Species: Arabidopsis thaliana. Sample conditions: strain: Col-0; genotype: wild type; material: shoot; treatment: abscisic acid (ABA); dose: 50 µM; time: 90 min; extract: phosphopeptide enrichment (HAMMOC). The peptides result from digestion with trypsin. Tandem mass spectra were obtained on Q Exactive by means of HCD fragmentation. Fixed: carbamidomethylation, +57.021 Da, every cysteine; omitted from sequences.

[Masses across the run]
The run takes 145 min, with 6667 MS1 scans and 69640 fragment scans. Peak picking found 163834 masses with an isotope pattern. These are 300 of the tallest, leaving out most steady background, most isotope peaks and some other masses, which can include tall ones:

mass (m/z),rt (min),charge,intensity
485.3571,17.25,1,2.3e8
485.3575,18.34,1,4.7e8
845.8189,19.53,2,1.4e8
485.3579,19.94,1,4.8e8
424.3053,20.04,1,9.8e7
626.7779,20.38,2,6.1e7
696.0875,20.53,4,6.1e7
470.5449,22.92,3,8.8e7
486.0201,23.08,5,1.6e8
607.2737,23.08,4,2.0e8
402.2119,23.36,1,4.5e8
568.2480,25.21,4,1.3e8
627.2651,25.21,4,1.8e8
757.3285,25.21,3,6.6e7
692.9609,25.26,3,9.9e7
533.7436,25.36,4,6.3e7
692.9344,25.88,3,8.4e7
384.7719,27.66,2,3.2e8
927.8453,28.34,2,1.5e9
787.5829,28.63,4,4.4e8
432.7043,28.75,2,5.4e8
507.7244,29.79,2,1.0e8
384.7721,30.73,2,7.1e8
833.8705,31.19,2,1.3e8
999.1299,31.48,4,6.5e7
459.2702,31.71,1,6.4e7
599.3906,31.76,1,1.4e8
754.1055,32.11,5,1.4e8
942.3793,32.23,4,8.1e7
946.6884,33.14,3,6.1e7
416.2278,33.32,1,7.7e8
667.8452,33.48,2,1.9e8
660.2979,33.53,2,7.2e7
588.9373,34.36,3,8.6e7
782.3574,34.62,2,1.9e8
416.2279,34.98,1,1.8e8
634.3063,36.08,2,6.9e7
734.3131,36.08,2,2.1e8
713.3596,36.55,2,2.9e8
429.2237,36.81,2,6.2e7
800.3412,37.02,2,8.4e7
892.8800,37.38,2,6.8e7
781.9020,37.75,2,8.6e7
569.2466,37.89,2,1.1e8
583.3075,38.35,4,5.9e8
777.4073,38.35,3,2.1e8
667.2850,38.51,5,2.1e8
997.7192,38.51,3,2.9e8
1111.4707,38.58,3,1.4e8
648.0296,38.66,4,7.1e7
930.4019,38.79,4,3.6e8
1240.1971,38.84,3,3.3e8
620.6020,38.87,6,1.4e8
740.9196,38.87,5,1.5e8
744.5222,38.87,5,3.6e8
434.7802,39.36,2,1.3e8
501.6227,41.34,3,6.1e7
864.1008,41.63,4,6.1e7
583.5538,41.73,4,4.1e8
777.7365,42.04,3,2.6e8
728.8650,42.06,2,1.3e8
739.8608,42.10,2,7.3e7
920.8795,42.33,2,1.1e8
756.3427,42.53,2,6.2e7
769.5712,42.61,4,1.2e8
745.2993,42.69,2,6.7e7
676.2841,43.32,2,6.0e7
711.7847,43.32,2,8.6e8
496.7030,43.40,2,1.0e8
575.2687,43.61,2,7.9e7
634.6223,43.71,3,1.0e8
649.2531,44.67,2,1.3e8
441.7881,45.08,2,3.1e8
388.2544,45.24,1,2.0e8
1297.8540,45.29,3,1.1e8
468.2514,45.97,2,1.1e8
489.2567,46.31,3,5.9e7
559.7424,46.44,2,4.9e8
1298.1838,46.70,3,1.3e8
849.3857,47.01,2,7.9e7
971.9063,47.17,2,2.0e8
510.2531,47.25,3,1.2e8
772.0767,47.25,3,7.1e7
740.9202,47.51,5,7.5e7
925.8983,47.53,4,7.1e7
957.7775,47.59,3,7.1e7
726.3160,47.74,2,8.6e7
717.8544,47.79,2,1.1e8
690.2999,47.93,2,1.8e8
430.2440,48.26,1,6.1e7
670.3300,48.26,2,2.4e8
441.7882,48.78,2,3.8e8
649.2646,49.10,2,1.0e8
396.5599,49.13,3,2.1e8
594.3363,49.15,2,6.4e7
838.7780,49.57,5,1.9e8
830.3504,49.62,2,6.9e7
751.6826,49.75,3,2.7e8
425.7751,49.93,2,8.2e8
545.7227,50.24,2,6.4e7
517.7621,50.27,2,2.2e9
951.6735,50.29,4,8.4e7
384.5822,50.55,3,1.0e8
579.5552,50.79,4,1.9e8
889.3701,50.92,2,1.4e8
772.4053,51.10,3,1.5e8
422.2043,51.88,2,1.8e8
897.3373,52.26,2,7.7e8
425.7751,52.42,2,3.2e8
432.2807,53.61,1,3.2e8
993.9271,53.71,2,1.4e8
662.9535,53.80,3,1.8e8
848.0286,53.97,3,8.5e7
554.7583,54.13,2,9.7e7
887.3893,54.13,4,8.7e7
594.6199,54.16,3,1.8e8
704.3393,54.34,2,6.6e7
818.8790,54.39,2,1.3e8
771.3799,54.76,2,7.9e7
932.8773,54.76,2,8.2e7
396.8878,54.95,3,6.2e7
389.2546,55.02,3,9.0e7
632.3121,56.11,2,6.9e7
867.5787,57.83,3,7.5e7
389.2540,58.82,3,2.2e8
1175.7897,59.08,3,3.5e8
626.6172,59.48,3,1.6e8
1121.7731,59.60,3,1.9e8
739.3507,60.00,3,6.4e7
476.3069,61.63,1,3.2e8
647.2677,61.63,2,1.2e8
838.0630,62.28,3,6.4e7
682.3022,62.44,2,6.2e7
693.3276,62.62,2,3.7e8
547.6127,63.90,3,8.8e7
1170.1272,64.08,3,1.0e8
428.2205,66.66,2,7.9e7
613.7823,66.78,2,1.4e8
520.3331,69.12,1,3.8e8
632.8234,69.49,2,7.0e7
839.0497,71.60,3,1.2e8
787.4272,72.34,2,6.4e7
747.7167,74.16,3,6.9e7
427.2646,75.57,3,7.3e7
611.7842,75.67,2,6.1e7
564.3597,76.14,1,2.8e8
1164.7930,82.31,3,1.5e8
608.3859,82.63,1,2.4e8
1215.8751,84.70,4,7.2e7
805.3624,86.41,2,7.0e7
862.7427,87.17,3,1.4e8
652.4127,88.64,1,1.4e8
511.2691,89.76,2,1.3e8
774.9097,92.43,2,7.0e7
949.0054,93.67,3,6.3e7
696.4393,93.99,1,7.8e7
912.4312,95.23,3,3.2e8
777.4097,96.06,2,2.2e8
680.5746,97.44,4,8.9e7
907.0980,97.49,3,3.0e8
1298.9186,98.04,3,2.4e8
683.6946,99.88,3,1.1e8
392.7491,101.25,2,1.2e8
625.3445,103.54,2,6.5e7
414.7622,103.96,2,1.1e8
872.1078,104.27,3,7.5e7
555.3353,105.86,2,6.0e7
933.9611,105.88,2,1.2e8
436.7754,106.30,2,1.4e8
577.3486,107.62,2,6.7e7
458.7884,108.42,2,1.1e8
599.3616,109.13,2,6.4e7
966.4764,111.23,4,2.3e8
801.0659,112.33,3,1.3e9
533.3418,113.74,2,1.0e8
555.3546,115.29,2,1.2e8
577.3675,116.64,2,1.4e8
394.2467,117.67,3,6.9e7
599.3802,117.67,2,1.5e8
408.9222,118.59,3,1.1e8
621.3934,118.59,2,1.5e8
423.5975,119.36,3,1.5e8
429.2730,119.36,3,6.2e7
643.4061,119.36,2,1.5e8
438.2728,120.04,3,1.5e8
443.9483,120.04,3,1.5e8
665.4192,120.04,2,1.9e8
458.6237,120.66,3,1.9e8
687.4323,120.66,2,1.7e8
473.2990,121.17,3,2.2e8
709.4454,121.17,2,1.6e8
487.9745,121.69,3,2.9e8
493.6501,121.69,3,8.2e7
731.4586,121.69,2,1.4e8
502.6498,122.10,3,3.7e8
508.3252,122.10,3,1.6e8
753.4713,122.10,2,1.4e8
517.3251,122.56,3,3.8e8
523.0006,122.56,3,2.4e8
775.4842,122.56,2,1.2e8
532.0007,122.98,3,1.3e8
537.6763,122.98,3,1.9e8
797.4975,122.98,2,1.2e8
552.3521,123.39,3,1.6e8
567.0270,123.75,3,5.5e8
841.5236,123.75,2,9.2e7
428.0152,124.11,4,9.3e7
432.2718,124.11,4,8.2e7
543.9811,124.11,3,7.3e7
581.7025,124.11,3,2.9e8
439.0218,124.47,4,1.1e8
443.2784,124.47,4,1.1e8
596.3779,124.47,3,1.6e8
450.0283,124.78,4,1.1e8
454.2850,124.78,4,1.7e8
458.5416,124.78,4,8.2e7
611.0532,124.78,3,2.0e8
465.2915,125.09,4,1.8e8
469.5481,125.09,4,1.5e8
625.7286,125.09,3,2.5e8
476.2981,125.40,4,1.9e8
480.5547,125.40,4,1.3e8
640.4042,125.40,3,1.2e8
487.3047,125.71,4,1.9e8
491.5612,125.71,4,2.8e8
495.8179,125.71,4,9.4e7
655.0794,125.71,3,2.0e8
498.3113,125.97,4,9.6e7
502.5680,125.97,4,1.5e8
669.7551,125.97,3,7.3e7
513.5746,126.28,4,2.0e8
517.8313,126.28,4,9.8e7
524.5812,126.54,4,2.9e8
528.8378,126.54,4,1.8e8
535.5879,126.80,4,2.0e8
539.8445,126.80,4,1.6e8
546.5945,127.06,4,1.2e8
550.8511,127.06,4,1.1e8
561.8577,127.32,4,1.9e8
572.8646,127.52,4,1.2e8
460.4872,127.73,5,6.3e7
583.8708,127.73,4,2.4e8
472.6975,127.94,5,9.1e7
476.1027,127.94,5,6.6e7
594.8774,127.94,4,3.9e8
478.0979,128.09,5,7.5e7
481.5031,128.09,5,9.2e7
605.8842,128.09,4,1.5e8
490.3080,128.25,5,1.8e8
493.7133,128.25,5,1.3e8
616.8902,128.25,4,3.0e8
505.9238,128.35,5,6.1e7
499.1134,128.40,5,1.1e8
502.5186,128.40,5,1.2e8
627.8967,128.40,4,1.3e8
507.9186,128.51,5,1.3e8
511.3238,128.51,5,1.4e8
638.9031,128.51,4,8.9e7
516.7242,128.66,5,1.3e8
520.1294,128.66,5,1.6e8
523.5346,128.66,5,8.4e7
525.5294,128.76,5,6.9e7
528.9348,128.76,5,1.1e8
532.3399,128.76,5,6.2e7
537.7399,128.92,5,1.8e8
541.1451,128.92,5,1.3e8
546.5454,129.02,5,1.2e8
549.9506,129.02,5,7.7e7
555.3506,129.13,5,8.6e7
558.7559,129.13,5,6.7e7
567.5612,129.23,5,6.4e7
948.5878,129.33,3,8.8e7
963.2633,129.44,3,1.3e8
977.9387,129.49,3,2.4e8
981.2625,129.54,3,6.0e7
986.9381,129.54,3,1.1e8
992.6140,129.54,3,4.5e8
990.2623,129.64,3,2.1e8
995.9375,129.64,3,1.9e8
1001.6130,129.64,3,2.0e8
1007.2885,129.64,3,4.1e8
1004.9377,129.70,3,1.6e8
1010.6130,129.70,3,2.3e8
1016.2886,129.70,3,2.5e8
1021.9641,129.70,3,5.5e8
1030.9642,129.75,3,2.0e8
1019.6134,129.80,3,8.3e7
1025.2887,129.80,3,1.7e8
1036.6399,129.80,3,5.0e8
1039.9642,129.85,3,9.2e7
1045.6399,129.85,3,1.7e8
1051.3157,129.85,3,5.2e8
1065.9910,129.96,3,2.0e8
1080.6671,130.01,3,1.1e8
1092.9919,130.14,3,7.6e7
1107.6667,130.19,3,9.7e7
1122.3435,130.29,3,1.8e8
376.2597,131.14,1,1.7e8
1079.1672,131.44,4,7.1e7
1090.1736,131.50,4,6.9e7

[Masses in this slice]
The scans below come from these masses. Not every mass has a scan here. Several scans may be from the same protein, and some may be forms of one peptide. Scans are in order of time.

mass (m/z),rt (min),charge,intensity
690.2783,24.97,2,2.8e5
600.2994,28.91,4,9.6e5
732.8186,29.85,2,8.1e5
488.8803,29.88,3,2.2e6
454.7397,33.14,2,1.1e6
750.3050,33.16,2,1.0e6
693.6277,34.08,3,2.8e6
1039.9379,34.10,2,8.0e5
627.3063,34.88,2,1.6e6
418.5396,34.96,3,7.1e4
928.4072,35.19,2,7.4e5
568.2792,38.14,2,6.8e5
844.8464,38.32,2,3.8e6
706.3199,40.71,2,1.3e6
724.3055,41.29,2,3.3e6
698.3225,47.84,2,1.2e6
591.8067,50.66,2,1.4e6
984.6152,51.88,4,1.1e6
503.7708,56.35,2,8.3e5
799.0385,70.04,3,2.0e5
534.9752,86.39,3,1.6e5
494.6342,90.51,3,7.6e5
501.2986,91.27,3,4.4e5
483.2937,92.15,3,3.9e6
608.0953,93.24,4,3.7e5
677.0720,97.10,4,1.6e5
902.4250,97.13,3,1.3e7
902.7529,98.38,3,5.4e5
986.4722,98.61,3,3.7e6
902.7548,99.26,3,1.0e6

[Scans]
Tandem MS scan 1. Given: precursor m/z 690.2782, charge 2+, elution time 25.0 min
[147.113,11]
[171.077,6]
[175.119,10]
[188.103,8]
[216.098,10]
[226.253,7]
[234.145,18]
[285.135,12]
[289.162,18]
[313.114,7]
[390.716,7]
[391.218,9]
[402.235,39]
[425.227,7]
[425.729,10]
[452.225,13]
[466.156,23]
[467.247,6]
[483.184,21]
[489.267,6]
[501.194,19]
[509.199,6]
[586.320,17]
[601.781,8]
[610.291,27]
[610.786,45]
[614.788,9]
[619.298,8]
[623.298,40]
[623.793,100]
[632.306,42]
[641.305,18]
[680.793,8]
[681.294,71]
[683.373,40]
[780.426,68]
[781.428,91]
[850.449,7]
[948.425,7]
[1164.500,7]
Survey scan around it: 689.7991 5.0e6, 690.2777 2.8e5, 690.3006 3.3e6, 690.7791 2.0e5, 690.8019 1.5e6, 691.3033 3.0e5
Proposed peptide: FHGS[Phospho]YQQYNR
ID confidence: 0.45
Alternatives: FHGSY[Phospho]QQYNR, probability 0.45
The doubt is over which residue is modified.
Marked peaks for the leading candidate: y1 at 175.119 | y2 at 289.162 | y3 at 452.225 | b2 at 285.135

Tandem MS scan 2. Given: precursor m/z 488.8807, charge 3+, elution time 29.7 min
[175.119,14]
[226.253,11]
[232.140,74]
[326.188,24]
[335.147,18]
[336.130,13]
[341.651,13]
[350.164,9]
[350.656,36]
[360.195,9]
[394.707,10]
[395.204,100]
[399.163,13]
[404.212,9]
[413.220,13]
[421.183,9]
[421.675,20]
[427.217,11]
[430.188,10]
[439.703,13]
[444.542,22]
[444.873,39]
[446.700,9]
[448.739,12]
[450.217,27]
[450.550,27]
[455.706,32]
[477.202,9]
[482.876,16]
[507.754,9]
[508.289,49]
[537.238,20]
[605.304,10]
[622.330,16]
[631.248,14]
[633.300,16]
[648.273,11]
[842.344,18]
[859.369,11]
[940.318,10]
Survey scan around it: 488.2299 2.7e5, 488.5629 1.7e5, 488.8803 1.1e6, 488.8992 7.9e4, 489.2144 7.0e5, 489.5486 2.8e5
Proposed peptide: QSHPES[Phospho]PNLYGR
ID confidence: 0.99
Marked peaks: y1 at 175.119 | y2 at 232.140 | y3 at 395.204 | y4 at 508.289 | y5 at 622.330 | y6^2 at 360.195 | y5-NH3 at 605.304 | y7-H3PO4^2 at 394.707 | y9-H3PO4^2 at 507.754 | b3-H2O at 335.147 | b3-NH3 at 336.130 | b6-H3PO4 at 648.273 | b8-H3PO4 at 859.369 | b8-NH3 at 940.318 | b8-H3PO4^2 at 430.188 | precursor-H2O^3 at 482.876

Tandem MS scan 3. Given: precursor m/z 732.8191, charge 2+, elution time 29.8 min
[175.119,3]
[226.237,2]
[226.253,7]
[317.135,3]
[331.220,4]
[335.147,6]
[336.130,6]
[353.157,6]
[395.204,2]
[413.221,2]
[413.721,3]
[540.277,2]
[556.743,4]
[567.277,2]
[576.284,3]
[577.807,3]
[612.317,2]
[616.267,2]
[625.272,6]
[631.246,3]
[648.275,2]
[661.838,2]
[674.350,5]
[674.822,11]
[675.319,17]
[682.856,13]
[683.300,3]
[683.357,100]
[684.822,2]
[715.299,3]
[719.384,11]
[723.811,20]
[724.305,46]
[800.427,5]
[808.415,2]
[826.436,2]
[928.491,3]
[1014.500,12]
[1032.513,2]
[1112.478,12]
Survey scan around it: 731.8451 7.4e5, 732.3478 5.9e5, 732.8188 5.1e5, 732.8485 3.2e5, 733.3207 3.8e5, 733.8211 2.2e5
Proposed peptide: QSHPES[Phospho]PNLYGR
ID confidence: 0.90
Marked peaks: y1 at 175.119 | y3 at 395.204 | y6 at 719.384 | y9 at 1112.478 | y9^2 at 556.743 | y10^2 at 625.272 | b3 at 353.157 | y9-H3PO4 at 1014.500 | y10-H3PO4^2 at 576.284 | y10-H2O^2 at 616.267 | b3-H2O at 335.147 | b3-NH3 at 336.130 | b6-H3PO4 at 648.275 | precursor-H2O^2 at 723.811 | precursor-NH3^2 at 724.305

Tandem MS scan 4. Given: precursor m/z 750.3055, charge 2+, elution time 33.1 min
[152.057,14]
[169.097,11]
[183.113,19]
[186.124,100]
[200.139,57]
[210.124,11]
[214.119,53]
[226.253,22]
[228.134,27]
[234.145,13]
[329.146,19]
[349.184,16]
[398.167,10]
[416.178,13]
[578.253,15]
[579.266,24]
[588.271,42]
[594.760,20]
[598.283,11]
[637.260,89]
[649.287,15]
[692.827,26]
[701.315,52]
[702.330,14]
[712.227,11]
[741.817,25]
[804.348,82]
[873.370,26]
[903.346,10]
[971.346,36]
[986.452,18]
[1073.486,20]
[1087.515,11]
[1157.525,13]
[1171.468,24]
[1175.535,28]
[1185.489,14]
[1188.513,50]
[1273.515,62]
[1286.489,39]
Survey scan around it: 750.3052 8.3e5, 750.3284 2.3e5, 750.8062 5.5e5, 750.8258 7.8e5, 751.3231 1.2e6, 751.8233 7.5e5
Proposed peptide: NVDSLS[Phospho]PENDSSR
ID confidence: 0.99
Marked peaks: y3 at 349.184 | y5 at 578.253 | y7 at 804.348 | y8 at 971.346 | y10 at 1171.468 | y11 at 1286.489 | b2 at 214.119 | b3 at 329.146 | b4 at 416.178 | y8-H3PO4 at 873.370 | y9-H3PO4 at 986.452 | y10-H3PO4 at 1073.486 | y11-H3PO4 at 1188.513 | y11-H3PO4^2 at 594.760 | b4-H2O at 398.167 | b6-H3PO4 at 598.283 | a2 at 186.124 | precursor-H3PO4^2 at 701.315

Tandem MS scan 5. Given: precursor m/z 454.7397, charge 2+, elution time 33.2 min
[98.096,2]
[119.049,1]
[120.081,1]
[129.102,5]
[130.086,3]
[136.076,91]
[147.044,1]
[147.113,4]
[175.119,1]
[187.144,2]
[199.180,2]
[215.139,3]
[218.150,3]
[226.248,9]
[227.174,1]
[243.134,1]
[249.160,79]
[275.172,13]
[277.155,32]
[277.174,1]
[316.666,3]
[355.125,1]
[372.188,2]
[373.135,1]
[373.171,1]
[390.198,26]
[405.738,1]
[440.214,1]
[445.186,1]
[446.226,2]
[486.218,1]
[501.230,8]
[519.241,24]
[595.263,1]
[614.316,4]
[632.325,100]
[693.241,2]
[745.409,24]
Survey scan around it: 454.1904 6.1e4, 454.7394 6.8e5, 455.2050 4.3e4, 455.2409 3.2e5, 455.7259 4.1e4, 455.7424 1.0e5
Proposed peptide: YLIEN[Deamidated]GAK
ID confidence: 0.99
Marked peaks: y1 at 147.113 | y2 at 218.150 | y3 at 275.172 | y4 at 390.198 | y5 at 519.241 | y6 at 632.325 | y6^2 at 316.666 | y7 at 745.409 | b2 at 277.155 | y1-H2O at 129.102 | y1-NH3 at 130.086 | y4-H2O at 372.188 | y4-NH3 at 373.171 | y5-H2O at 501.230 | y6-H2O at 614.316 | a2 at 249.160 | precursor-NH3^2 at 446.226 | internal-LI-CO at 199.180 | internal-IE-CO at 215.139 | internal-LI at 227.174 | internal-IE at 243.134 | internal-EN[Deamidated]GA at 373.135 | immonium Y at 136.076

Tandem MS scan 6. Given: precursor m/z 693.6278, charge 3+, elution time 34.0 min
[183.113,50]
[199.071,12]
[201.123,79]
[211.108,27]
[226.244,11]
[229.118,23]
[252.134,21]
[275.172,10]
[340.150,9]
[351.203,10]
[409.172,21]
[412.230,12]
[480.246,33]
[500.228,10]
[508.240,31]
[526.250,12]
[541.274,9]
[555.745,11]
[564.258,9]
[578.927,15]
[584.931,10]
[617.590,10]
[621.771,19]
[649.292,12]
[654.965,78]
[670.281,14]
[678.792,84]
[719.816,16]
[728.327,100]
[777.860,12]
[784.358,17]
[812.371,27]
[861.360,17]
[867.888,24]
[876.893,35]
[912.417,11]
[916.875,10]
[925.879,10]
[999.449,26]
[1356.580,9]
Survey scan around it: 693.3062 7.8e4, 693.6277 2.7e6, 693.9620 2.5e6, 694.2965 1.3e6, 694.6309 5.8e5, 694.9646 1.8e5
Proposed peptide: EVES[Phospho]VVNDQSQQDEHQK
ID confidence: 0.99
Marked peaks: y2 at 275.172 | y3 at 412.230 | y4 at 541.274 | y6 at 784.358 | y7 at 912.417 | y8 at 999.449 | y8^2 at 500.228 | y9^2 at 564.258 | y10^2 at 621.771 | y11 at 1356.580 | y11^2 at 678.792 | y12^2 at 728.327 | y13^2 at 777.860 | y14^2 at 861.360 | y15^2 at 925.879 | y15^3 at 617.590 | b2 at 229.118 | y9-NH3^2 at 555.745 | y11-NH3^2 at 670.281 | y12-NH3^2 at 719.816 | y14-H3PO4^2 at 812.371 | y15-H3PO4^2 at 876.893 | y15-H2O^2 at 916.875 | b2-H2O at 211.108 | b3-H2O at 340.150 | b5-H3PO4 at 526.250 | a2 at 201.123

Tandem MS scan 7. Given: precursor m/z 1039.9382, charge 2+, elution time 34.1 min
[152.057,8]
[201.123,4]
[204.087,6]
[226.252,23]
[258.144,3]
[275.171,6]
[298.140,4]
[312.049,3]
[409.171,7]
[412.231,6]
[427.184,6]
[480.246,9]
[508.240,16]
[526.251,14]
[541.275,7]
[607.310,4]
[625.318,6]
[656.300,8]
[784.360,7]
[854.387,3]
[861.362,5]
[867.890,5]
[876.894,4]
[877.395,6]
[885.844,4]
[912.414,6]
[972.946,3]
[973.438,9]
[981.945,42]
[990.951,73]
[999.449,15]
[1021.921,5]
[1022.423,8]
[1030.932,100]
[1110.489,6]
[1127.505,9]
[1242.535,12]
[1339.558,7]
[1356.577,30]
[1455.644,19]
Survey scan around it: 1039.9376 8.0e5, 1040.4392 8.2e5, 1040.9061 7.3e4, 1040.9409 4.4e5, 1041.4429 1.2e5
The same neutral mass as scan 6, in a different charge state and at about the same time. The peaks in common include scan 6's y2, y3, y4, y6, y7, y8, y11 and y14^2.
Proposed peptide: EVES[Phospho]VVNDQSQQDEHQK
ID confidence: 0.99
Marked peaks: y2 at 275.171 | y3 at 412.231 | y4 at 541.275 | y5 at 656.300 | y6 at 784.360 | y7 at 912.414 | y8 at 999.449 | y9 at 1127.505 | y10 at 1242.535 | y11 at 1356.577 | y12 at 1455.644 | y14^2 at 861.362 | y2-NH3 at 258.144 | y9-NH3 at 1110.489 | y11-NH3 at 1339.558 | y15-H3PO4^2 at 876.894 | b4-H3PO4 at 427.184 | b5-H3PO4 at 526.251 | b6-H3PO4 at 625.318 | b8-H3PO4 at 854.387 | a2 at 201.123 | precursor-H3PO4^2 at 990.951 | precursor-H2O^2 at 1030.932 | y15-H3PO4^2 M+1 at 877.395

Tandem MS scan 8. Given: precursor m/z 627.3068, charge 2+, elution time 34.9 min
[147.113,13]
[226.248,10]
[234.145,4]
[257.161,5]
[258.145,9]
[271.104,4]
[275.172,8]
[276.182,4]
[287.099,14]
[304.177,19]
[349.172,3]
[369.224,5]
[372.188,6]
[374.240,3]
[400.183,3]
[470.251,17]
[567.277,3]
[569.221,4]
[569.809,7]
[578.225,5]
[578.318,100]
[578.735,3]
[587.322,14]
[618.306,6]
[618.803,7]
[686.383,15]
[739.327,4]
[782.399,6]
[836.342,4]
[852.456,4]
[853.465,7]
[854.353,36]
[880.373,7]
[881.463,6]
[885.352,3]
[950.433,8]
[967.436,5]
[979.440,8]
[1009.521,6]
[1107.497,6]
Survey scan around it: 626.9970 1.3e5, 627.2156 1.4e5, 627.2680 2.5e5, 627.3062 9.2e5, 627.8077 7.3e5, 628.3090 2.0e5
Proposed peptide: RFPS[Phospho]PTNVQK
ID confidence: 0.99
Marked peaks: y1 at 147.113 | y2 at 275.172 | y3 at 374.240 | y6 at 686.383 | y8 at 950.433 | b2 at 304.177 | b7 at 880.373 | b8 at 979.440 | b9 at 1107.497 | y2-H2O at 257.161 | y2-NH3 at 258.145 | y8-H3PO4 at 852.456 | b4-H3PO4 at 470.251 | b7-H3PO4 at 782.399 | b8-H3PO4 at 881.463 | b9-H3PO4 at 1009.521 | a2 at 276.182 | precursor-H3PO4^2 at 578.318 | precursor-H2O^2 at 618.306 | precursor-H2O^2 M+1 at 618.803

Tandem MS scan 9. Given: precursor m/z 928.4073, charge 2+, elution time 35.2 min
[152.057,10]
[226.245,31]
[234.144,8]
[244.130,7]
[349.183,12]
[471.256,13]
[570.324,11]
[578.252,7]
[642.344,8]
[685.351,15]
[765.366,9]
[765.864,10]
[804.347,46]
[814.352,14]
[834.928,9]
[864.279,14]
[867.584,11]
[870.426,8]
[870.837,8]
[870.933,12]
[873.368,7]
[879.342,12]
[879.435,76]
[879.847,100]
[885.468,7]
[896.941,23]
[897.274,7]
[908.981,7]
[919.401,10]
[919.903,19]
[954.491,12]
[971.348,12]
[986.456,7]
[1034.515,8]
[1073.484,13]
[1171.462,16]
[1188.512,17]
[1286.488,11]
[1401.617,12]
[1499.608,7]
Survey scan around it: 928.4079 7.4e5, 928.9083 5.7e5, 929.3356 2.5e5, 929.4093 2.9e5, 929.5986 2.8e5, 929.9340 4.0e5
Compared with scan 4, the neutral mass is about 356.20 Da heavier. Shared peaks include that scan's y3, y5, y7, y8, y10 and y11. Shifted by that mass: that scan's b2 to 570.324 (b5 here), b3 to 685.351 (b6 here).
Proposed peptide: IDKNVDSLS[Phospho]PENDSSR
ID confidence: 0.99
Marked peaks: y3 at 349.183 | y5 at 578.252 | y7 at 804.347 | y8 at 971.348 | y10 at 1171.462 | y11 at 1286.488 | y13 at 1499.608 | y14^2 at 814.352 | b4 at 471.256 | b5 at 570.324 | b6 at 685.351 | b8 at 885.468 | y8-H3PO4 at 873.368 | y9-H3PO4 at 986.456 | y10-H3PO4 at 1073.484 | y11-H3PO4 at 1188.512 | y13-H3PO4 at 1401.617 | y14-H3PO4^2 at 765.366 | b9-H3PO4 at 954.491 | precursor-H2O^2 at 919.401 | internal-DK at 244.130 | y14-H3PO4^2 M+1 at 765.864 | precursor-H2O^2 M+1 at 919.903

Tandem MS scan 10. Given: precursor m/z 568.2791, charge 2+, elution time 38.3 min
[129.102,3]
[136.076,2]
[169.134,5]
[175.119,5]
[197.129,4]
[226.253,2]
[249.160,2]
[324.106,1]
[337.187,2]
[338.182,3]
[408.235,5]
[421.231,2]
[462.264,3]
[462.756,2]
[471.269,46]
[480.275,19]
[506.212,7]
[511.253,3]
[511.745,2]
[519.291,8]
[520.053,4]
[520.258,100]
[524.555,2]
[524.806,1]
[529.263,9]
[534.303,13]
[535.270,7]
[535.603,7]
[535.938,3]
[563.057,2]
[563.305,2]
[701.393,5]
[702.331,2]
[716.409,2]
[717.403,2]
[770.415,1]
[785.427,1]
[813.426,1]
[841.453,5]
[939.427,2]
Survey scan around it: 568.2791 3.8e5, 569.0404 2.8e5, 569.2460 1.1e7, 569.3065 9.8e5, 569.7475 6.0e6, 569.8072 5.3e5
Proposed peptide: PVAS[Phospho]PTSAGIR
ID confidence: 0.80
Marked peaks: y1 at 175.119 | y7 at 701.393 | y9 at 939.427 | b2 at 197.129 | y8-H3PO4 at 770.415 | y9-H3PO4 at 841.453 | y9-H3PO4^2 at 421.231 | b4-H3PO4 at 337.187 | a2 at 169.134 | precursor-H3PO4^2 at 519.291

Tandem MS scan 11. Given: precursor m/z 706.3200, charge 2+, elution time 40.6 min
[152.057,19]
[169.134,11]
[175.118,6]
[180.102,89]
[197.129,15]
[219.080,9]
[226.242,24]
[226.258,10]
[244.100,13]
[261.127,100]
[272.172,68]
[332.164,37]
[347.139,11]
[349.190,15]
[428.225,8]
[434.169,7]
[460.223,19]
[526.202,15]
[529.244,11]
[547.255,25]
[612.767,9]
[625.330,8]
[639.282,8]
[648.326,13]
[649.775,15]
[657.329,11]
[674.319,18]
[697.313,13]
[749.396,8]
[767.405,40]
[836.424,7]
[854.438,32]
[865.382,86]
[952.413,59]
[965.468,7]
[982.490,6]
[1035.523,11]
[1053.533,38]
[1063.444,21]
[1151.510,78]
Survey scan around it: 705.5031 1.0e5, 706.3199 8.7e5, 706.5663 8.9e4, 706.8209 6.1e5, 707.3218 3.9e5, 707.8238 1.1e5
Proposed peptide: IM[Oxidation]AQSPEISS[Phospho]PR
ID confidence: 0.90
Alternatives: IM[Oxidation]AQSPEIS[Phospho]SPR, probability 0.10
The doubt is over which residue is modified.
Marked peaks for the leading candidate: y1 at 175.118 | y2 at 272.172 | y4 at 526.202 | y5 at 639.282 | y7 at 865.382 | y8 at 952.413 | y10 at 1151.510 | y11^2 at 649.775 | b2 at 261.127 | b3 at 332.164 | b4 at 460.223 | b5 at 547.255 | y4-H3PO4 at 428.225 | y7-H3PO4 at 767.405 | y8-H3PO4 at 854.438 | y9-H3PO4 at 982.490 | y9-NH3 at 1063.444 | y10-H3PO4 at 1053.533 | b2-CH4SO at 197.129 | b5-H2O at 529.244 | precursor-H3PO4^2 at 657.329 | precursor-CH4SO^2 at 674.319 | precursor-H2O^2 at 697.313 | internal-M[Oxidation]A at 219.080 | internal-M[Oxidation]AQ at 347.139 | internal-M[Oxidation]AQS at 434.169

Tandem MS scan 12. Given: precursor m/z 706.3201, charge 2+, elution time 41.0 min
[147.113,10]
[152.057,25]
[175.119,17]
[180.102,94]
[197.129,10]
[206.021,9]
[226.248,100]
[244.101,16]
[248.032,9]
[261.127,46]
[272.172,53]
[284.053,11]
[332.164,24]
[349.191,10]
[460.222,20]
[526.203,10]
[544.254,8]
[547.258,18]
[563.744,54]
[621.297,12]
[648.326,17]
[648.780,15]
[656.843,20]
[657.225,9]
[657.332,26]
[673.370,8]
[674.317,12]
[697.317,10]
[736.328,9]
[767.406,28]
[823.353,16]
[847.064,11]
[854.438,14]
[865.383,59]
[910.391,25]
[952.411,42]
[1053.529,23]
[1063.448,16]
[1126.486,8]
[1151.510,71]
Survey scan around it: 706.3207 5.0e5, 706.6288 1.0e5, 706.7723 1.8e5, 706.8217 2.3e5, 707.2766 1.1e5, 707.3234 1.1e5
The same precursor as scan 11 and at about the same time. Shared peaks include that scan's b4, b5, y1, y2, y4, y7, y8 and y10.
Proposed peptide: IM[Oxidation]AQSPEISS[Phospho]PR
ID confidence: 0.85
Alternatives: IM[Oxidation]AQSPEIS[Phospho]SPR, probability 0.10
The doubt is over which residue is modified.
Marked peaks for the leading candidate: y1 at 175.119 | y2 at 272.172 | y4 at 526.203 | y7 at 865.383 | y8 at 952.411 | y10 at 1151.510 | b2 at 261.127 | b3 at 332.164 | b4 at 460.222 | b5 at 547.258 | y7-H3PO4 at 767.406 | y8-H3PO4 at 854.438 | y9-NH3 at 1063.448 | y10-H3PO4 at 1053.529 | b2-CH4SO at 197.129 | precursor-H3PO4^2 at 657.332 | precursor-CH4SO^2 at 674.317 | precursor-H2O^2 at 697.317

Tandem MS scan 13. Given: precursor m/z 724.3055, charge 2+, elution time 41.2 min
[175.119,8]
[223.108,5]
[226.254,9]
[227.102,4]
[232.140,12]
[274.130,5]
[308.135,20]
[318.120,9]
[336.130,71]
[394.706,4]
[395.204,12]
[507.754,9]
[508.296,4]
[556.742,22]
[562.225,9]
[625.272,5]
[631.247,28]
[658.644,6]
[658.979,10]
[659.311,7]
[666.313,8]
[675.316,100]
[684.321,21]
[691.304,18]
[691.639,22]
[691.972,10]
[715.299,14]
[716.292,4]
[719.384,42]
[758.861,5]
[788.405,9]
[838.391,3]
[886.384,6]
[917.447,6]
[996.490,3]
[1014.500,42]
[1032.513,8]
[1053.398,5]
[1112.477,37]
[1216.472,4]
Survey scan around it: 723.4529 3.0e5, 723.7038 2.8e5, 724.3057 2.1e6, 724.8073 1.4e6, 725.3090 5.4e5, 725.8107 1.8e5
Against scan 2, the neutral mass is about 17.02 Da lighter. Shared peaks include scan 2's y1, y2 and y3.
Proposed peptide: [Gln->pyro-Glu]-QSHPES[Phospho]PNLYGR
ID confidence: 0.99
Marked peaks: y1 at 175.119 | y2 at 232.140 | y3 at 395.204 | y6 at 719.384 | y7 at 886.384 | y9 at 1112.477 | y9^2 at 556.742 | y10^2 at 625.272 | b3 at 336.130 | b5 at 562.225 | b9 at 1053.398 | b10 at 1216.472 | y7-H3PO4 at 788.405 | y7-H3PO4^2 at 394.706 | y8-H3PO4 at 917.447 | y9-H3PO4 at 1014.500 | y9-H3PO4^2 at 507.754 | b3-H2O at 318.120 | b6-H3PO4 at 631.247 | a3 at 308.135 | precursor-H3PO4^2 at 675.316 | precursor-H2O^2 at 715.299 | internal-PE at 227.102

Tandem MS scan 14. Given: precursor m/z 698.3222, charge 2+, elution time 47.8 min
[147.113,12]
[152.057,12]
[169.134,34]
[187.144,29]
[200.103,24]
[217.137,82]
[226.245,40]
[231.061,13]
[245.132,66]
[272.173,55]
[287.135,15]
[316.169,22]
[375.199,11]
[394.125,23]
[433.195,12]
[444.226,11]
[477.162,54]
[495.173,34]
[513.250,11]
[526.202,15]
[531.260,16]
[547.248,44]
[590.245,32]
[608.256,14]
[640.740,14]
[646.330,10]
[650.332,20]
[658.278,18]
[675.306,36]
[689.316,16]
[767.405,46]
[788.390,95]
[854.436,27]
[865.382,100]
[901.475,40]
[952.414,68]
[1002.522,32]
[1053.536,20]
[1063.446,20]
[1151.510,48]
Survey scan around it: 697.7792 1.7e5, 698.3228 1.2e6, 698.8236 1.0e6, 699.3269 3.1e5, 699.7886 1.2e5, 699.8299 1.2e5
Compared with scan 11, this peptide measures about 16.00 Da lighter. Shared peaks include scan 11's y2, y4, y7, y8 and y10. Shifted by that mass: that scan's b2 to 245.132, b3 to 316.169, b4 to 444.226, b5 to 531.260.
Proposed peptide: IMAQSPEISS[Phospho]PR
ID confidence: 0.85
Alternatives: IMAQSPEIS[Phospho]SPR, probability 0.10
The doubt is over which residue is modified.
Marked peaks for the leading candidate: y2 at 272.173 | y4 at 526.202 | y7 at 865.382 | y7^2 at 433.195 | y8 at 952.414 | y10 at 1151.510 | b2 at 245.132 | b3 at 316.169 | b4 at 444.226 | b5 at 531.260 | y7-H3PO4 at 767.405 | y8-H3PO4 at 854.436 | y9-NH3 at 1063.446 | y10-H3PO4 at 1053.536 | b5-H2O at 513.250 | a2 at 217.137 | precursor-H2O^2 at 689.316 | internal-AQ at 200.103 | internal-AQS at 287.135
Probably mixed in: DDYTILQGDNNK, 2+, precursor 698.32. Ions: y1 at 147.113 | b2 at 231.061 | y3 at 375.199 | b3 at 394.125 | b4 at 495.173 | y5 at 547.248 | b5 at 608.256 | y6 at 675.306 | y7 at 788.390 | y8 at 901.475 | y9 at 1002.522

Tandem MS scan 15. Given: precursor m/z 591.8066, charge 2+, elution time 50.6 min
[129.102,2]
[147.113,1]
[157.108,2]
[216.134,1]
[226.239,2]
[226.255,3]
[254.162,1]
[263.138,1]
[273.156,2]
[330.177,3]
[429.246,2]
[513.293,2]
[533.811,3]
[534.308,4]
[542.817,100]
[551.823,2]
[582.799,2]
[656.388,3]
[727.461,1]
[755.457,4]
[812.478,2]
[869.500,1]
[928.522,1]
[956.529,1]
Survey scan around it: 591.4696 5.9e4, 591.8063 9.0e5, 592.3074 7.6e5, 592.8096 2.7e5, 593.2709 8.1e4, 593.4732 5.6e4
Proposed peptide: RPFAAIVGGS[Phospho]K
ID confidence: 0.99
Marked peaks: y1 at 147.113 | b2 at 254.162 | b6 at 656.388 | b7 at 755.457 | b8 at 812.478 | b9 at 869.500 | y1-H2O at 129.102 | y2-H3PO4 at 216.134 | y3-H3PO4 at 273.156 | y4-H3PO4 at 330.177 | y5-H3PO4 at 429.246 | y10-H3PO4 at 928.522 | a7 at 727.461 | precursor-H3PO4^2 at 542.817 | precursor-H2O^2 at 582.799

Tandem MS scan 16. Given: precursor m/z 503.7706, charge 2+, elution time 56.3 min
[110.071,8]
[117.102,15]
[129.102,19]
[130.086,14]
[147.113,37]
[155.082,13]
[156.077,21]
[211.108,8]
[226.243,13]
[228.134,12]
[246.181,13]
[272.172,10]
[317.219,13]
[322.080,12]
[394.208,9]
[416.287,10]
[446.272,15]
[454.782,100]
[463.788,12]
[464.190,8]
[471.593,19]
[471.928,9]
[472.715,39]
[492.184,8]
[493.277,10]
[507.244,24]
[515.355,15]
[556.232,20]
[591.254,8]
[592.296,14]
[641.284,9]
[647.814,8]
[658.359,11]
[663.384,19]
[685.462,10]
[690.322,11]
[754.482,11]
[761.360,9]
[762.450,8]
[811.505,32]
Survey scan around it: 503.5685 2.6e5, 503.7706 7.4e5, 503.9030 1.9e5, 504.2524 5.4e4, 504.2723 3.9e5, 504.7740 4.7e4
Proposed peptide: LGDGTM[Oxidation]VAVK
ID confidence: 0.65
Alternatives: SCSNKIAVK, probability 0.10
The fragments do not clearly separate these candidates.
Marked peaks for the leading candidate: y1 at 147.113 | y2 at 246.181 | y3 at 317.219 | y4 at 416.287 | y1-H2O at 129.102 | y1-NH3 at 130.086

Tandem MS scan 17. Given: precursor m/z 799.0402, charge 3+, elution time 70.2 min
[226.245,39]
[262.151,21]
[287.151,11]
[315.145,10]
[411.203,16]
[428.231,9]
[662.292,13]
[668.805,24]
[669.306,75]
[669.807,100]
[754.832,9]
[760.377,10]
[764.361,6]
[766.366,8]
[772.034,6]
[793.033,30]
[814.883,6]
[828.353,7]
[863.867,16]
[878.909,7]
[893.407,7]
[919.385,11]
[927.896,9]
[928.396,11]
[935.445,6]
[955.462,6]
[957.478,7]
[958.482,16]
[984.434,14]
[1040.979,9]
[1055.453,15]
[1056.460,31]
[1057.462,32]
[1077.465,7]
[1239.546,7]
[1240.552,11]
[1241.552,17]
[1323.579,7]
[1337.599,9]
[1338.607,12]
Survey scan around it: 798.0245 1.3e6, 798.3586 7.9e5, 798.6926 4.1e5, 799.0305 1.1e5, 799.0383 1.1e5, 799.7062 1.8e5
Proposed peptide: QWLIQAM[Oxidation]GGAPSGPEAGPRT[Phospho]M[Oxidation]K
ID confidence: 0.55
Alternatives: QWLIQAM[Oxidation]GGAPS[Phospho]GPEAGPRTM[Oxidation]K, probability 0.35
The doubt is over which residue is modified.
Marked peaks for the leading candidate: y12 at 1323.579 | y12^2 at 662.292 | y15^2 at 754.832 | y16^2 at 828.353 | y17^2 at 863.867 | y18^2 at 927.896 | y19^2 at 984.434 | y20^2 at 1040.979 | b2 at 315.145 | b3 at 428.231 | y17-H3PO4^2 at 814.883 | y18-H3PO4^2 at 878.909 | y18-NH3^2 at 919.385 | y19-H3PO4^2 at 935.445 | b3-NH3 at 411.203 | a2 at 287.151 | precursor-H2O^3 at 793.033 | y18^2 M+1 at 928.396

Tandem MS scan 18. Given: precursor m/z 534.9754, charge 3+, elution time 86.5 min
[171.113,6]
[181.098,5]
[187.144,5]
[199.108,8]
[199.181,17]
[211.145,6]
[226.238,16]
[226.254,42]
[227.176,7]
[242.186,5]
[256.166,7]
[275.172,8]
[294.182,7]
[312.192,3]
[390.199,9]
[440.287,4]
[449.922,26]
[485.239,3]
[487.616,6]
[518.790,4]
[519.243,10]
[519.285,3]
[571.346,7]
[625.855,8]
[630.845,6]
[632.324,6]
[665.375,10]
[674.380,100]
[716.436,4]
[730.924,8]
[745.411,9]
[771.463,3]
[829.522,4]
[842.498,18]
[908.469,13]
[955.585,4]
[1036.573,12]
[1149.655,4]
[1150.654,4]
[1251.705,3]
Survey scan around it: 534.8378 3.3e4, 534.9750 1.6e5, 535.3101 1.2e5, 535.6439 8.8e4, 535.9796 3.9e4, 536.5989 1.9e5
Compared with scan 5, the neutral mass is about 694.44 Da heavier. Recurring here: that scan's y3, y4, y5, y6 and y7.
Proposed peptide: AAIPTIKYLIEN[Deamidated]GAK
ID confidence: 0.99
Marked peaks: y3 at 275.172 | y4 at 390.199 | y5 at 519.243 | y6 at 632.324 | y7 at 745.411 | y8 at 908.469 | y9 at 1036.573 | y9^2 at 518.790 | y10 at 1149.655 | y11^2 at 625.855 | y12^2 at 674.380 | y12^3 at 449.922 | y13^2 at 730.924 | y13^3 at 487.616 | b3 at 256.166 | y12-H2O^2 at 665.375 | internal-PT-CO at 171.113 | internal-PT-H2O at 181.098 | internal-PT at 199.108 | internal-LI-CO at 199.181 | internal-IP at 211.145 | internal-LI at 227.176 | internal-IK at 242.186 | internal-IPT-H2O at 294.182 | internal-IPT at 312.192 | internal-PTIK at 440.287 | internal-YLIE at 519.285 | internal-PTIKYL at 716.436 | y10 M+1 at 1150.654

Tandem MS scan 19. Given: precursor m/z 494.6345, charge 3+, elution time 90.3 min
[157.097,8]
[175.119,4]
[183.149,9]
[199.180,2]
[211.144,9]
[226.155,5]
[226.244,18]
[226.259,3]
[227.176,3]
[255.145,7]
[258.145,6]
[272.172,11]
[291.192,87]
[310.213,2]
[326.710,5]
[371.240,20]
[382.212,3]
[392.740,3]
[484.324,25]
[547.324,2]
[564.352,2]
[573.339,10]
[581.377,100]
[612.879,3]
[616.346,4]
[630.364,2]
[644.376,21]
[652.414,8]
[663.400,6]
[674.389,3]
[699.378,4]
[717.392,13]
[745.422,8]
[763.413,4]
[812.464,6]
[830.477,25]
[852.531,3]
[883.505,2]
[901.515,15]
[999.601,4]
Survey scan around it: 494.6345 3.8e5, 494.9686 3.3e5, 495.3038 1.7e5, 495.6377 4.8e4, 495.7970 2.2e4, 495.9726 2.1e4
Proposed peptide: GVTPKFSLAPLVPR
ID confidence: 0.99
Marked peaks: y1 at 175.119 | y2 at 272.172 | y3 at 371.240 | y4 at 484.324 | y5 at 581.377 | y5^2 at 291.192 | y6 at 652.414 | y6^2 at 326.710 | y8 at 852.531 | y9 at 999.601 | y10^2 at 564.352 | y11^2 at 612.879 | y12^2 at 663.400 | b2 at 157.097 | b3 at 258.145 | b6 at 630.364 | b7 at 717.392 | b8 at 830.477 | b9 at 901.515 | y2-NH3 at 255.145 | b7-H2O at 699.378 | b8-H2O at 812.464 | b9-H2O at 883.505 | b11-H2O^2 at 547.324 | internal-PL-CO at 183.149 | internal-PL at 211.144 | internal-PK at 226.155 | internal-PLV at 310.213 | internal-PKFSL at 573.339 | internal-PKFSLA at 644.376

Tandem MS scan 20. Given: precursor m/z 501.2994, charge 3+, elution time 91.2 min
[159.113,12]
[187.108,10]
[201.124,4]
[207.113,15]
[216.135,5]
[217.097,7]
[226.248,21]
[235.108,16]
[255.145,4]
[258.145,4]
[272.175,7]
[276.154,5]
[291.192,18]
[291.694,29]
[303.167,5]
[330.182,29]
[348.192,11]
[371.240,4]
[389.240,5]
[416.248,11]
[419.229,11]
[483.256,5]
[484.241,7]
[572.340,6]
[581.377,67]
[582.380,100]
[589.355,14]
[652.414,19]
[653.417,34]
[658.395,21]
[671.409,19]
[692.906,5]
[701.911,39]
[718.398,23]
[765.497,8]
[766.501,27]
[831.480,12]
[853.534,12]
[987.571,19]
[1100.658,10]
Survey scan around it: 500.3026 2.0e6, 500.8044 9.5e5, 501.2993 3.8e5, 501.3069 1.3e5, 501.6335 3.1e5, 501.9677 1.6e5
Proposed peptide: VSSKIGVIESLLEK
ID confidence: 0.99
Marked peaks: y2 at 276.154 | y3 at 389.240 | y5 at 589.355 | y6 at 718.398 | y7 at 831.480 | y7^2 at 416.248 | y9 at 987.571 | y10 at 1100.658 | y12^2 at 658.395 | y13^2 at 701.911 | b2 at 187.108 | b6 at 572.340 | b7 at 671.409 | y2-H2O at 258.145 | y13-H2O^2 at 692.906 | a2 at 159.113 | internal-SSK at 303.167
Probably mixed in: FSLAPLVPR, 2+, precursor 500.30. Ions: b2 at 235.108 | b3 at 348.192 | y3 at 371.240 | b4 at 419.229 | y5 at 581.377 | y6 at 652.414 | y7 at 765.497

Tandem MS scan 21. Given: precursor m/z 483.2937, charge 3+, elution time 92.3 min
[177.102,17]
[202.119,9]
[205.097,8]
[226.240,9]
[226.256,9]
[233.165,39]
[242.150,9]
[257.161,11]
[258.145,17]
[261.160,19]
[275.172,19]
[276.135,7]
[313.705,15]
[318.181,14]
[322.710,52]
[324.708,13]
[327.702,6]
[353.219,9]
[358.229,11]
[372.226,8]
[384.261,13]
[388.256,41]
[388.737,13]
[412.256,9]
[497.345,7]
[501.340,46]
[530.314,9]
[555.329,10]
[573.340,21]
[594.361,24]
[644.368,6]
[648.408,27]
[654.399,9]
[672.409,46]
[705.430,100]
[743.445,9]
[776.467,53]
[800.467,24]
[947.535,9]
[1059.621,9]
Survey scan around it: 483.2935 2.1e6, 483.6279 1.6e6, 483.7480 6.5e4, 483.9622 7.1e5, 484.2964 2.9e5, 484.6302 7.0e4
Proposed peptide: FLKPSVAGFLLQK
ID confidence: 0.99
Marked peaks: y2 at 275.172 | y3 at 388.256 | y4 at 501.340 | y5 at 648.408 | y5^2 at 324.708 | y6 at 705.430 | y6^2 at 353.219 | y7 at 776.467 | y7^2 at 388.737 | y10 at 1059.621 | y10^2 at 530.314 | y11^2 at 594.361 | b2 at 261.160 | b5 at 573.340 | b6 at 672.409 | b7 at 743.445 | b7^2 at 372.226 | b8 at 800.467 | b9 at 947.535 | y2-H2O at 257.161 | y2-NH3 at 258.145 | b5-H2O at 555.329 | b6-H2O at 654.399 | b6-H2O^2 at 327.702 | a2 at 233.165 | internal-GF-CO at 177.102 | internal-GF at 205.097 | internal-LQ at 242.150 | internal-AGF at 276.135 | internal-GFL at 318.181 | internal-KPSV at 412.256

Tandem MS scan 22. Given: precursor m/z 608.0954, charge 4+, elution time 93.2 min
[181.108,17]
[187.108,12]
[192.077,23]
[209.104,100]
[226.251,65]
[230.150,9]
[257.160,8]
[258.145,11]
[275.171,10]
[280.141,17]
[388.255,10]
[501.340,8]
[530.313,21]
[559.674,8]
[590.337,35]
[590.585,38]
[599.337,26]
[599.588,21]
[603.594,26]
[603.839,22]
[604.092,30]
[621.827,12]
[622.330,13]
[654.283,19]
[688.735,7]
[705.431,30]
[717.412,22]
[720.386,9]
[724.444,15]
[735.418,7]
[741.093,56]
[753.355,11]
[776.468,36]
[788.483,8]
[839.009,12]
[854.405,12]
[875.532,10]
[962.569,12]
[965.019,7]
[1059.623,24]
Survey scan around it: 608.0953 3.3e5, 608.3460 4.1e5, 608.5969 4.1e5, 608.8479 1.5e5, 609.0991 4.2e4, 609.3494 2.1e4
Against scan 21, this peptide measures about 981.49 Da heavier. Shared peaks include scan 21's y2, y3, y4, y6, y7, y10 and y10^2.
Proposed peptide: AHASTEGVTKFLKPSVAGFLLQK
ID confidence: 0.99
Marked peaks: y2 at 275.171 | y3 at 388.255 | y4 at 501.340 | y6 at 705.431 | y7 at 776.468 | y8 at 875.532 | y9 at 962.569 | y10 at 1059.623 | y10^2 at 530.313 | y13^2 at 724.444 | y14^2 at 788.483 | y15^2 at 839.009 | y15^3 at 559.674 | y20^3 at 717.412 | y21^3 at 741.093 | y22^4 at 590.337 | b2 at 209.104 | b3 at 280.141 | b7 at 654.283 | b8 at 753.355 | b9 at 854.405 | b12^2 at 621.827 | b19^2 at 965.019 | y2-H2O at 257.160 | y2-NH3 at 258.145 | a2 at 181.108 | precursor-H2O^4 at 603.594 | precursor-NH3^4 at 603.839 | internal-SV at 187.108 | internal-TK at 230.150 | y22^4 M+1 at 590.585 | precursor-NH3^4 M+1 at 604.092 | b12^2 M+1 at 622.330

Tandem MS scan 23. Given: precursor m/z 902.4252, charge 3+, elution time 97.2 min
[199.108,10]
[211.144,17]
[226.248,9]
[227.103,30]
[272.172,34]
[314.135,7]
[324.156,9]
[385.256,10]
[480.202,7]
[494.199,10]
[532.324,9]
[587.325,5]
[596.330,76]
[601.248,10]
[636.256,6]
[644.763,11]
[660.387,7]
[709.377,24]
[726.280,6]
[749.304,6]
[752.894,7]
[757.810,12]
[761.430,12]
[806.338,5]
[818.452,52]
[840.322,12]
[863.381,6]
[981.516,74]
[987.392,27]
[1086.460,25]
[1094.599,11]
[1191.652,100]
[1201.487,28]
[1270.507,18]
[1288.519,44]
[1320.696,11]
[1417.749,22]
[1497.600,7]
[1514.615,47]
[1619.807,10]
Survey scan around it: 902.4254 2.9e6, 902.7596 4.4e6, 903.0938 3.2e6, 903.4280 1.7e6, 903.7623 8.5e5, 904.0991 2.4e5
Proposed peptide: NDNSHGTNFVDSPEPIYGTQFLPR
ID confidence: 0.99
Marked peaks: y2 at 272.172 | y3 at 385.256 | y4 at 532.324 | y5 at 660.387 | y6 at 761.430 | y7 at 818.452 | y8 at 981.516 | y9 at 1094.599 | y10 at 1191.652 | y10^2 at 596.330 | y11 at 1320.696 | y12 at 1417.749 | y12^2 at 709.377 | y13^2 at 752.894 | y14 at 1619.807 | b7 at 726.280 | b8 at 840.322 | b9 at 987.392 | b9^2 at 494.199 | b10 at 1086.460 | b11 at 1201.487 | b11^2 at 601.248 | b12 at 1288.519 | b12^2 at 644.763 | b14 at 1514.615 | b14^2 at 757.810 | b15^2 at 806.338 | y10-H2O^2 at 587.325 | b12-H2O at 1270.507 | b12-NH3^2 at 636.256 | b14-NH3 at 1497.600 | b14-NH3^2 at 749.304 | internal-PE-CO at 199.108 | internal-PI at 211.144 | internal-PE at 227.103 | internal-SPE at 314.135 | internal-PEP at 324.156

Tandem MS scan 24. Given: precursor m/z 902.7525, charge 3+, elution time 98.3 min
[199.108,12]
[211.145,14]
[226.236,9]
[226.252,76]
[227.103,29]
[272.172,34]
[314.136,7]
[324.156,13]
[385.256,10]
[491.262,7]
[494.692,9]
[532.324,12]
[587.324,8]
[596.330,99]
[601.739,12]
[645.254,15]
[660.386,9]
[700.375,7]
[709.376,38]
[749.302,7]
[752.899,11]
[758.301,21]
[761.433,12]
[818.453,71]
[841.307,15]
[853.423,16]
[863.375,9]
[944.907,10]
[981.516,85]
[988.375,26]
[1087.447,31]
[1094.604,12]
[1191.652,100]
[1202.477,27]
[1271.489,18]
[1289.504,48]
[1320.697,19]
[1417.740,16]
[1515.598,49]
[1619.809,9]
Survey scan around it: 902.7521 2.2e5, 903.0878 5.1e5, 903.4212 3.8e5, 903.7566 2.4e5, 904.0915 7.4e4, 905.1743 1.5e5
Proposed peptide: NDN[Deamidated]SHGTNFVDSPEPIYGTQFLPR
ID confidence: 0.35
Alternatives: N[Deamidated]DNSHGTNFVDSPEPIYGTQFLPR, probability 0.30; NDNSHGTN[Deamidated]FVDSPEPIYGTQFLPR, probability 0.30
The doubt is over which residue is modified.
Marked peaks for the leading candidate: y2 at 272.172 | y3 at 385.256 | y4 at 532.324 | y5 at 660.386 | y6 at 761.433 | y7 at 818.453 | y8 at 981.516 | y8^2 at 491.262 | y9 at 1094.604 | y10 at 1191.652 | y10^2 at 596.330 | y11 at 1320.697 | y12 at 1417.740 | y12^2 at 709.376 | y13^2 at 752.899 | y14 at 1619.809 | b8 at 841.307 | b9 at 988.375 | b9^2 at 494.692 | b10 at 1087.447 | b11 at 1202.477 | b11^2 at 601.739 | b12 at 1289.504 | b12^2 at 645.254 | b14 at 1515.598 | b14^2 at 758.301 | b16^2 at 863.375 | b17^2 at 944.907 | y10-H2O^2 at 587.324 | y12-H2O^2 at 700.375 | b12-H2O at 1271.489 | b14-H2O^2 at 749.302 | internal-PE-CO at 199.108 | internal-PI at 211.145 | internal-PE at 227.103 | internal-SPE at 314.136 | internal-PEP at 324.156

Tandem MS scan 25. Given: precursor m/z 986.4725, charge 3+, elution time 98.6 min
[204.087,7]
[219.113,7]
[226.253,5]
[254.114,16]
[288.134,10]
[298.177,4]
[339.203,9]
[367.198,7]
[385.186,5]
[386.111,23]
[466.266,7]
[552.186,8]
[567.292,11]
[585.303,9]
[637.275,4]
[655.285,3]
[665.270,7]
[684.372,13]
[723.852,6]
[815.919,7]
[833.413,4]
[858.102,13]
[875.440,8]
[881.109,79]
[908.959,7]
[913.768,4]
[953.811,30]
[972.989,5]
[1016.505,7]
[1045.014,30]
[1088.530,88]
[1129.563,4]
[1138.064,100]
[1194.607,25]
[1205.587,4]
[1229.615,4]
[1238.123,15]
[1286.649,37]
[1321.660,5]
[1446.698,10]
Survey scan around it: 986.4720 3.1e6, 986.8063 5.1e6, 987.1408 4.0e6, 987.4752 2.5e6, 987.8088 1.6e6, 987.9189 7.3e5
Proposed peptide: unidentified

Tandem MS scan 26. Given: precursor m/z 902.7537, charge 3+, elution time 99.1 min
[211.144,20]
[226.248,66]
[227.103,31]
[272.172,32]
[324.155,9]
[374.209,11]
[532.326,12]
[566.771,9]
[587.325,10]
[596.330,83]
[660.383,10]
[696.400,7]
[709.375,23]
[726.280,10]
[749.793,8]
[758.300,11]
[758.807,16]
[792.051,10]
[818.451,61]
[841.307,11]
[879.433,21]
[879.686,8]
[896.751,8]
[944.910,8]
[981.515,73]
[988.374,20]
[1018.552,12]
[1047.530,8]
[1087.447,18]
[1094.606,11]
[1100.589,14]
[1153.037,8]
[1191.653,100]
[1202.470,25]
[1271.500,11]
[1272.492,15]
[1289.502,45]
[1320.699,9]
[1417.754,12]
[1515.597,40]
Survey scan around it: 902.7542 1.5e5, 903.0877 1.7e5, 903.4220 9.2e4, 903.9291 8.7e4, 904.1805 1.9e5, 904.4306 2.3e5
Relative to scan 23, the neutral mass is about 0.99 Da heavier. Shared peaks include scan 23's y7, y8, y9, y10, y10^2, y11, y12 and y12^2. Moved by the same mass: scan 23's b8 to 841.307, b9 to 988.374, b10 to 1087.447, b11 to 1202.470, b12 to 1289.502.
Proposed peptide: NDNSHGTN[Deamidated]FVDSPEPIYGTQFLPR
ID confidence: 0.75
Alternatives: N[Deamidated]DNSHGTNFVDSPEPIYGTQFLPR, probability 0.10; NDN[Deamidated]SHGTNFVDSPEPIYGTQFLPR, probability 0.05
The doubt is over which residue is modified.
Marked peaks for the leading candidate: y2 at 272.172 | y4 at 532.326 | y5 at 660.383 | y7 at 818.451 | y8 at 981.515 | y9 at 1094.606 | y10 at 1191.653 | y10^2 at 596.330 | y11 at 1320.699 | y12 at 1417.754 | y12^2 at 709.375 | b7 at 726.280 | b8 at 841.307 | b9 at 988.374 | b10 at 1087.447 | b11 at 1202.470 | b12 at 1289.502 | b14 at 1515.597 | b14^2 at 758.300 | b17^2 at 944.910 | y10-H2O^2 at 587.325 | b12-H2O at 1271.500 | b14-NH3^2 at 749.793 | precursor-H2O^3 at 896.751 | internal-PI at 211.144 | internal-PE at 227.103 | internal-PEP at 324.155 | internal-PIY at 374.209 | b14^2 M+1 at 758.807 | b12-H2O M+1 at 1272.492

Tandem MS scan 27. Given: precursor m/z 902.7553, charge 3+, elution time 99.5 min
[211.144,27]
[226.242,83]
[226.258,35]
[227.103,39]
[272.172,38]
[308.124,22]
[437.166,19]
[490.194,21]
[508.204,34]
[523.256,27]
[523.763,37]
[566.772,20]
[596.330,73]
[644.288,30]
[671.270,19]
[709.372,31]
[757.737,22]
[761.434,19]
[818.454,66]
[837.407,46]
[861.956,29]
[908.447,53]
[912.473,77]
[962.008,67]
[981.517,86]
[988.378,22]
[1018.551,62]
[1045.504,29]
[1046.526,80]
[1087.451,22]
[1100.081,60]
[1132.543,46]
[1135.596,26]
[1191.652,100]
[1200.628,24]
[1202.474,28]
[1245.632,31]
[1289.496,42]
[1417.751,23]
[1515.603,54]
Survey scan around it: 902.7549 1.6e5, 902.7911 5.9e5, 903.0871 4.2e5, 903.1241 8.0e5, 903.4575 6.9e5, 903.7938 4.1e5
Proposed peptide: N[Deamidated]DNSHGTNFVDSPEPIYGTQFLPR
ID confidence: 0.35
Alternatives: NDN[Deamidated]SHGTNFVDSPEPIYGTQFLPR, probability 0.30; NDNSHGTN[Deamidated]FVDSPEPIYGTQFLPR, probability 0.20
The doubt is over which residue is modified.
Marked peaks for the leading candidate: y2 at 272.172 | y6 at 761.434 | y7 at 818.454 | y8 at 981.517 | y10 at 1191.652 | y10^2 at 596.330 | y12 at 1417.751 | b9 at 988.378 | b10 at 1087.451 | b11 at 1202.474 | b12 at 1289.496 | b14 at 1515.603

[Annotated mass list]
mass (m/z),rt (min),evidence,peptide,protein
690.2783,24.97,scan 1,FHGS[Phospho]YQQYNR (site uncertain),SIR
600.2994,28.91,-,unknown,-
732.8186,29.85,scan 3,QSHPES[Phospho]PNLYGR,At1g21580
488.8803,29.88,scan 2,QSHPES[Phospho]PNLYGR,At1g21580
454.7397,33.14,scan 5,YLIEN[Deamidated]GAK,PGK1
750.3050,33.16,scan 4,NVDSLS[Phospho]PENDSSR,At1g21580
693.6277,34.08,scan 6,EVES[Phospho]VVNDQSQQDEHQK,hypothetical protein (A0A178W3A8)
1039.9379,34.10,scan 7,EVES[Phospho]VVNDQSQQDEHQK,hypothetical protein (A0A178W3A8)
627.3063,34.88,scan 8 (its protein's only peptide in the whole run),RFPS[Phospho]PTNVQK,Uncharacterized protein At5g55600 (Q0WQ11) (rests on one peptide)
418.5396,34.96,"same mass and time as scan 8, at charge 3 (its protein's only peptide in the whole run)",RFPS[Phospho]PTNVQK,Uncharacterized protein At5g55600 (Q0WQ11) (rests on one peptide)
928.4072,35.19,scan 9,IDKNVDSLS[Phospho]PENDSSR,At1g21580
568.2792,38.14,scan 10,PVAS[Phospho]PTSAGIR (uncertain),"At1g21580, if the peptide is right"
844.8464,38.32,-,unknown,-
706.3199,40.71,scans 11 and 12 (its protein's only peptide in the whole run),IM[Oxidation]AQSPEISS[Phospho]PR (site uncertain),FL1 (rests on one peptide)
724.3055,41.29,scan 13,[Gln->pyro-Glu]-QSHPES[Phospho]PNLYGR,At1g21580
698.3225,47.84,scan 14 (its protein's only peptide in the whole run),IMAQSPEISS[Phospho]PR (site uncertain),FL1 (rests on one peptide)
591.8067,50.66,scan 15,RPFAAIVGGS[Phospho]K,PGK1 (or a close relative)
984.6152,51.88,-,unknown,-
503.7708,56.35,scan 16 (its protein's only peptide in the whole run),LGDGTM[Oxidation]VAVK (uncertain),"At4g30520, if the peptide is right (rests on one peptide)"
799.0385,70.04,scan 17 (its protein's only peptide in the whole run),QWLIQAM[Oxidation]GGAPSGPEAGPRT[Phospho]M[Oxidation]K (site uncertain),NCL (rests on one peptide)
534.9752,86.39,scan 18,AAIPTIKYLIEN[Deamidated]GAK,PGK1
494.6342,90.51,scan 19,GVTPKFSLAPLVPR,PGK1 (or a close relative)
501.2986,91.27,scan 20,VSSKIGVIESLLEK,PGK1 (or a close relative)
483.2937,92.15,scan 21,FLKPSVAGFLLQK,PGK1 (or a close relative)
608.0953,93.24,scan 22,AHASTEGVTKFLKPSVAGFLLQK,PGK1 (or a close relative)
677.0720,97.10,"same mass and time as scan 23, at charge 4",NDNSHGTNFVDSPEPIYGTQFLPR,SIR
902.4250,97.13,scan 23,NDNSHGTNFVDSPEPIYGTQFLPR,SIR
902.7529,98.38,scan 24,NDN[Deamidated]SHGTNFVDSPEPIYGTQFLPR (site uncertain),SIR
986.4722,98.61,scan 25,unknown,-
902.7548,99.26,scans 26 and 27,NDNSHGTN[Deamidated]FVDSPEPIYGTQFLPR (site uncertain),SIR

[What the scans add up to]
- Scans 1, 23, 24, 26 and 27: 2 peptides of Assimilatory sulfite reductase (ferredoxin), chloroplastic (SIR, Q9LZ66). These scans cover residues 112-121 and 261-284 of its 642 residues.
- Scans 2, 3, 4, 9 and 13: 3 peptides of Uncharacterized protein At1g21580 (At1g21580, P0C945). These scans cover residues 42-53 and 700-715 of its 1696 residues. Scan 10 may belong here too.
- Scans 5, 15, 18, 19, 20, 21 and 22: 7 peptides of Phosphoglycerate kinase 1, chloroplastic (PGK1, Q9LD57). These scans cover residues 119-133, 145-158, 231-253 and 267-291 of its 481 residues. 5 of the peptides could also come from a close relative.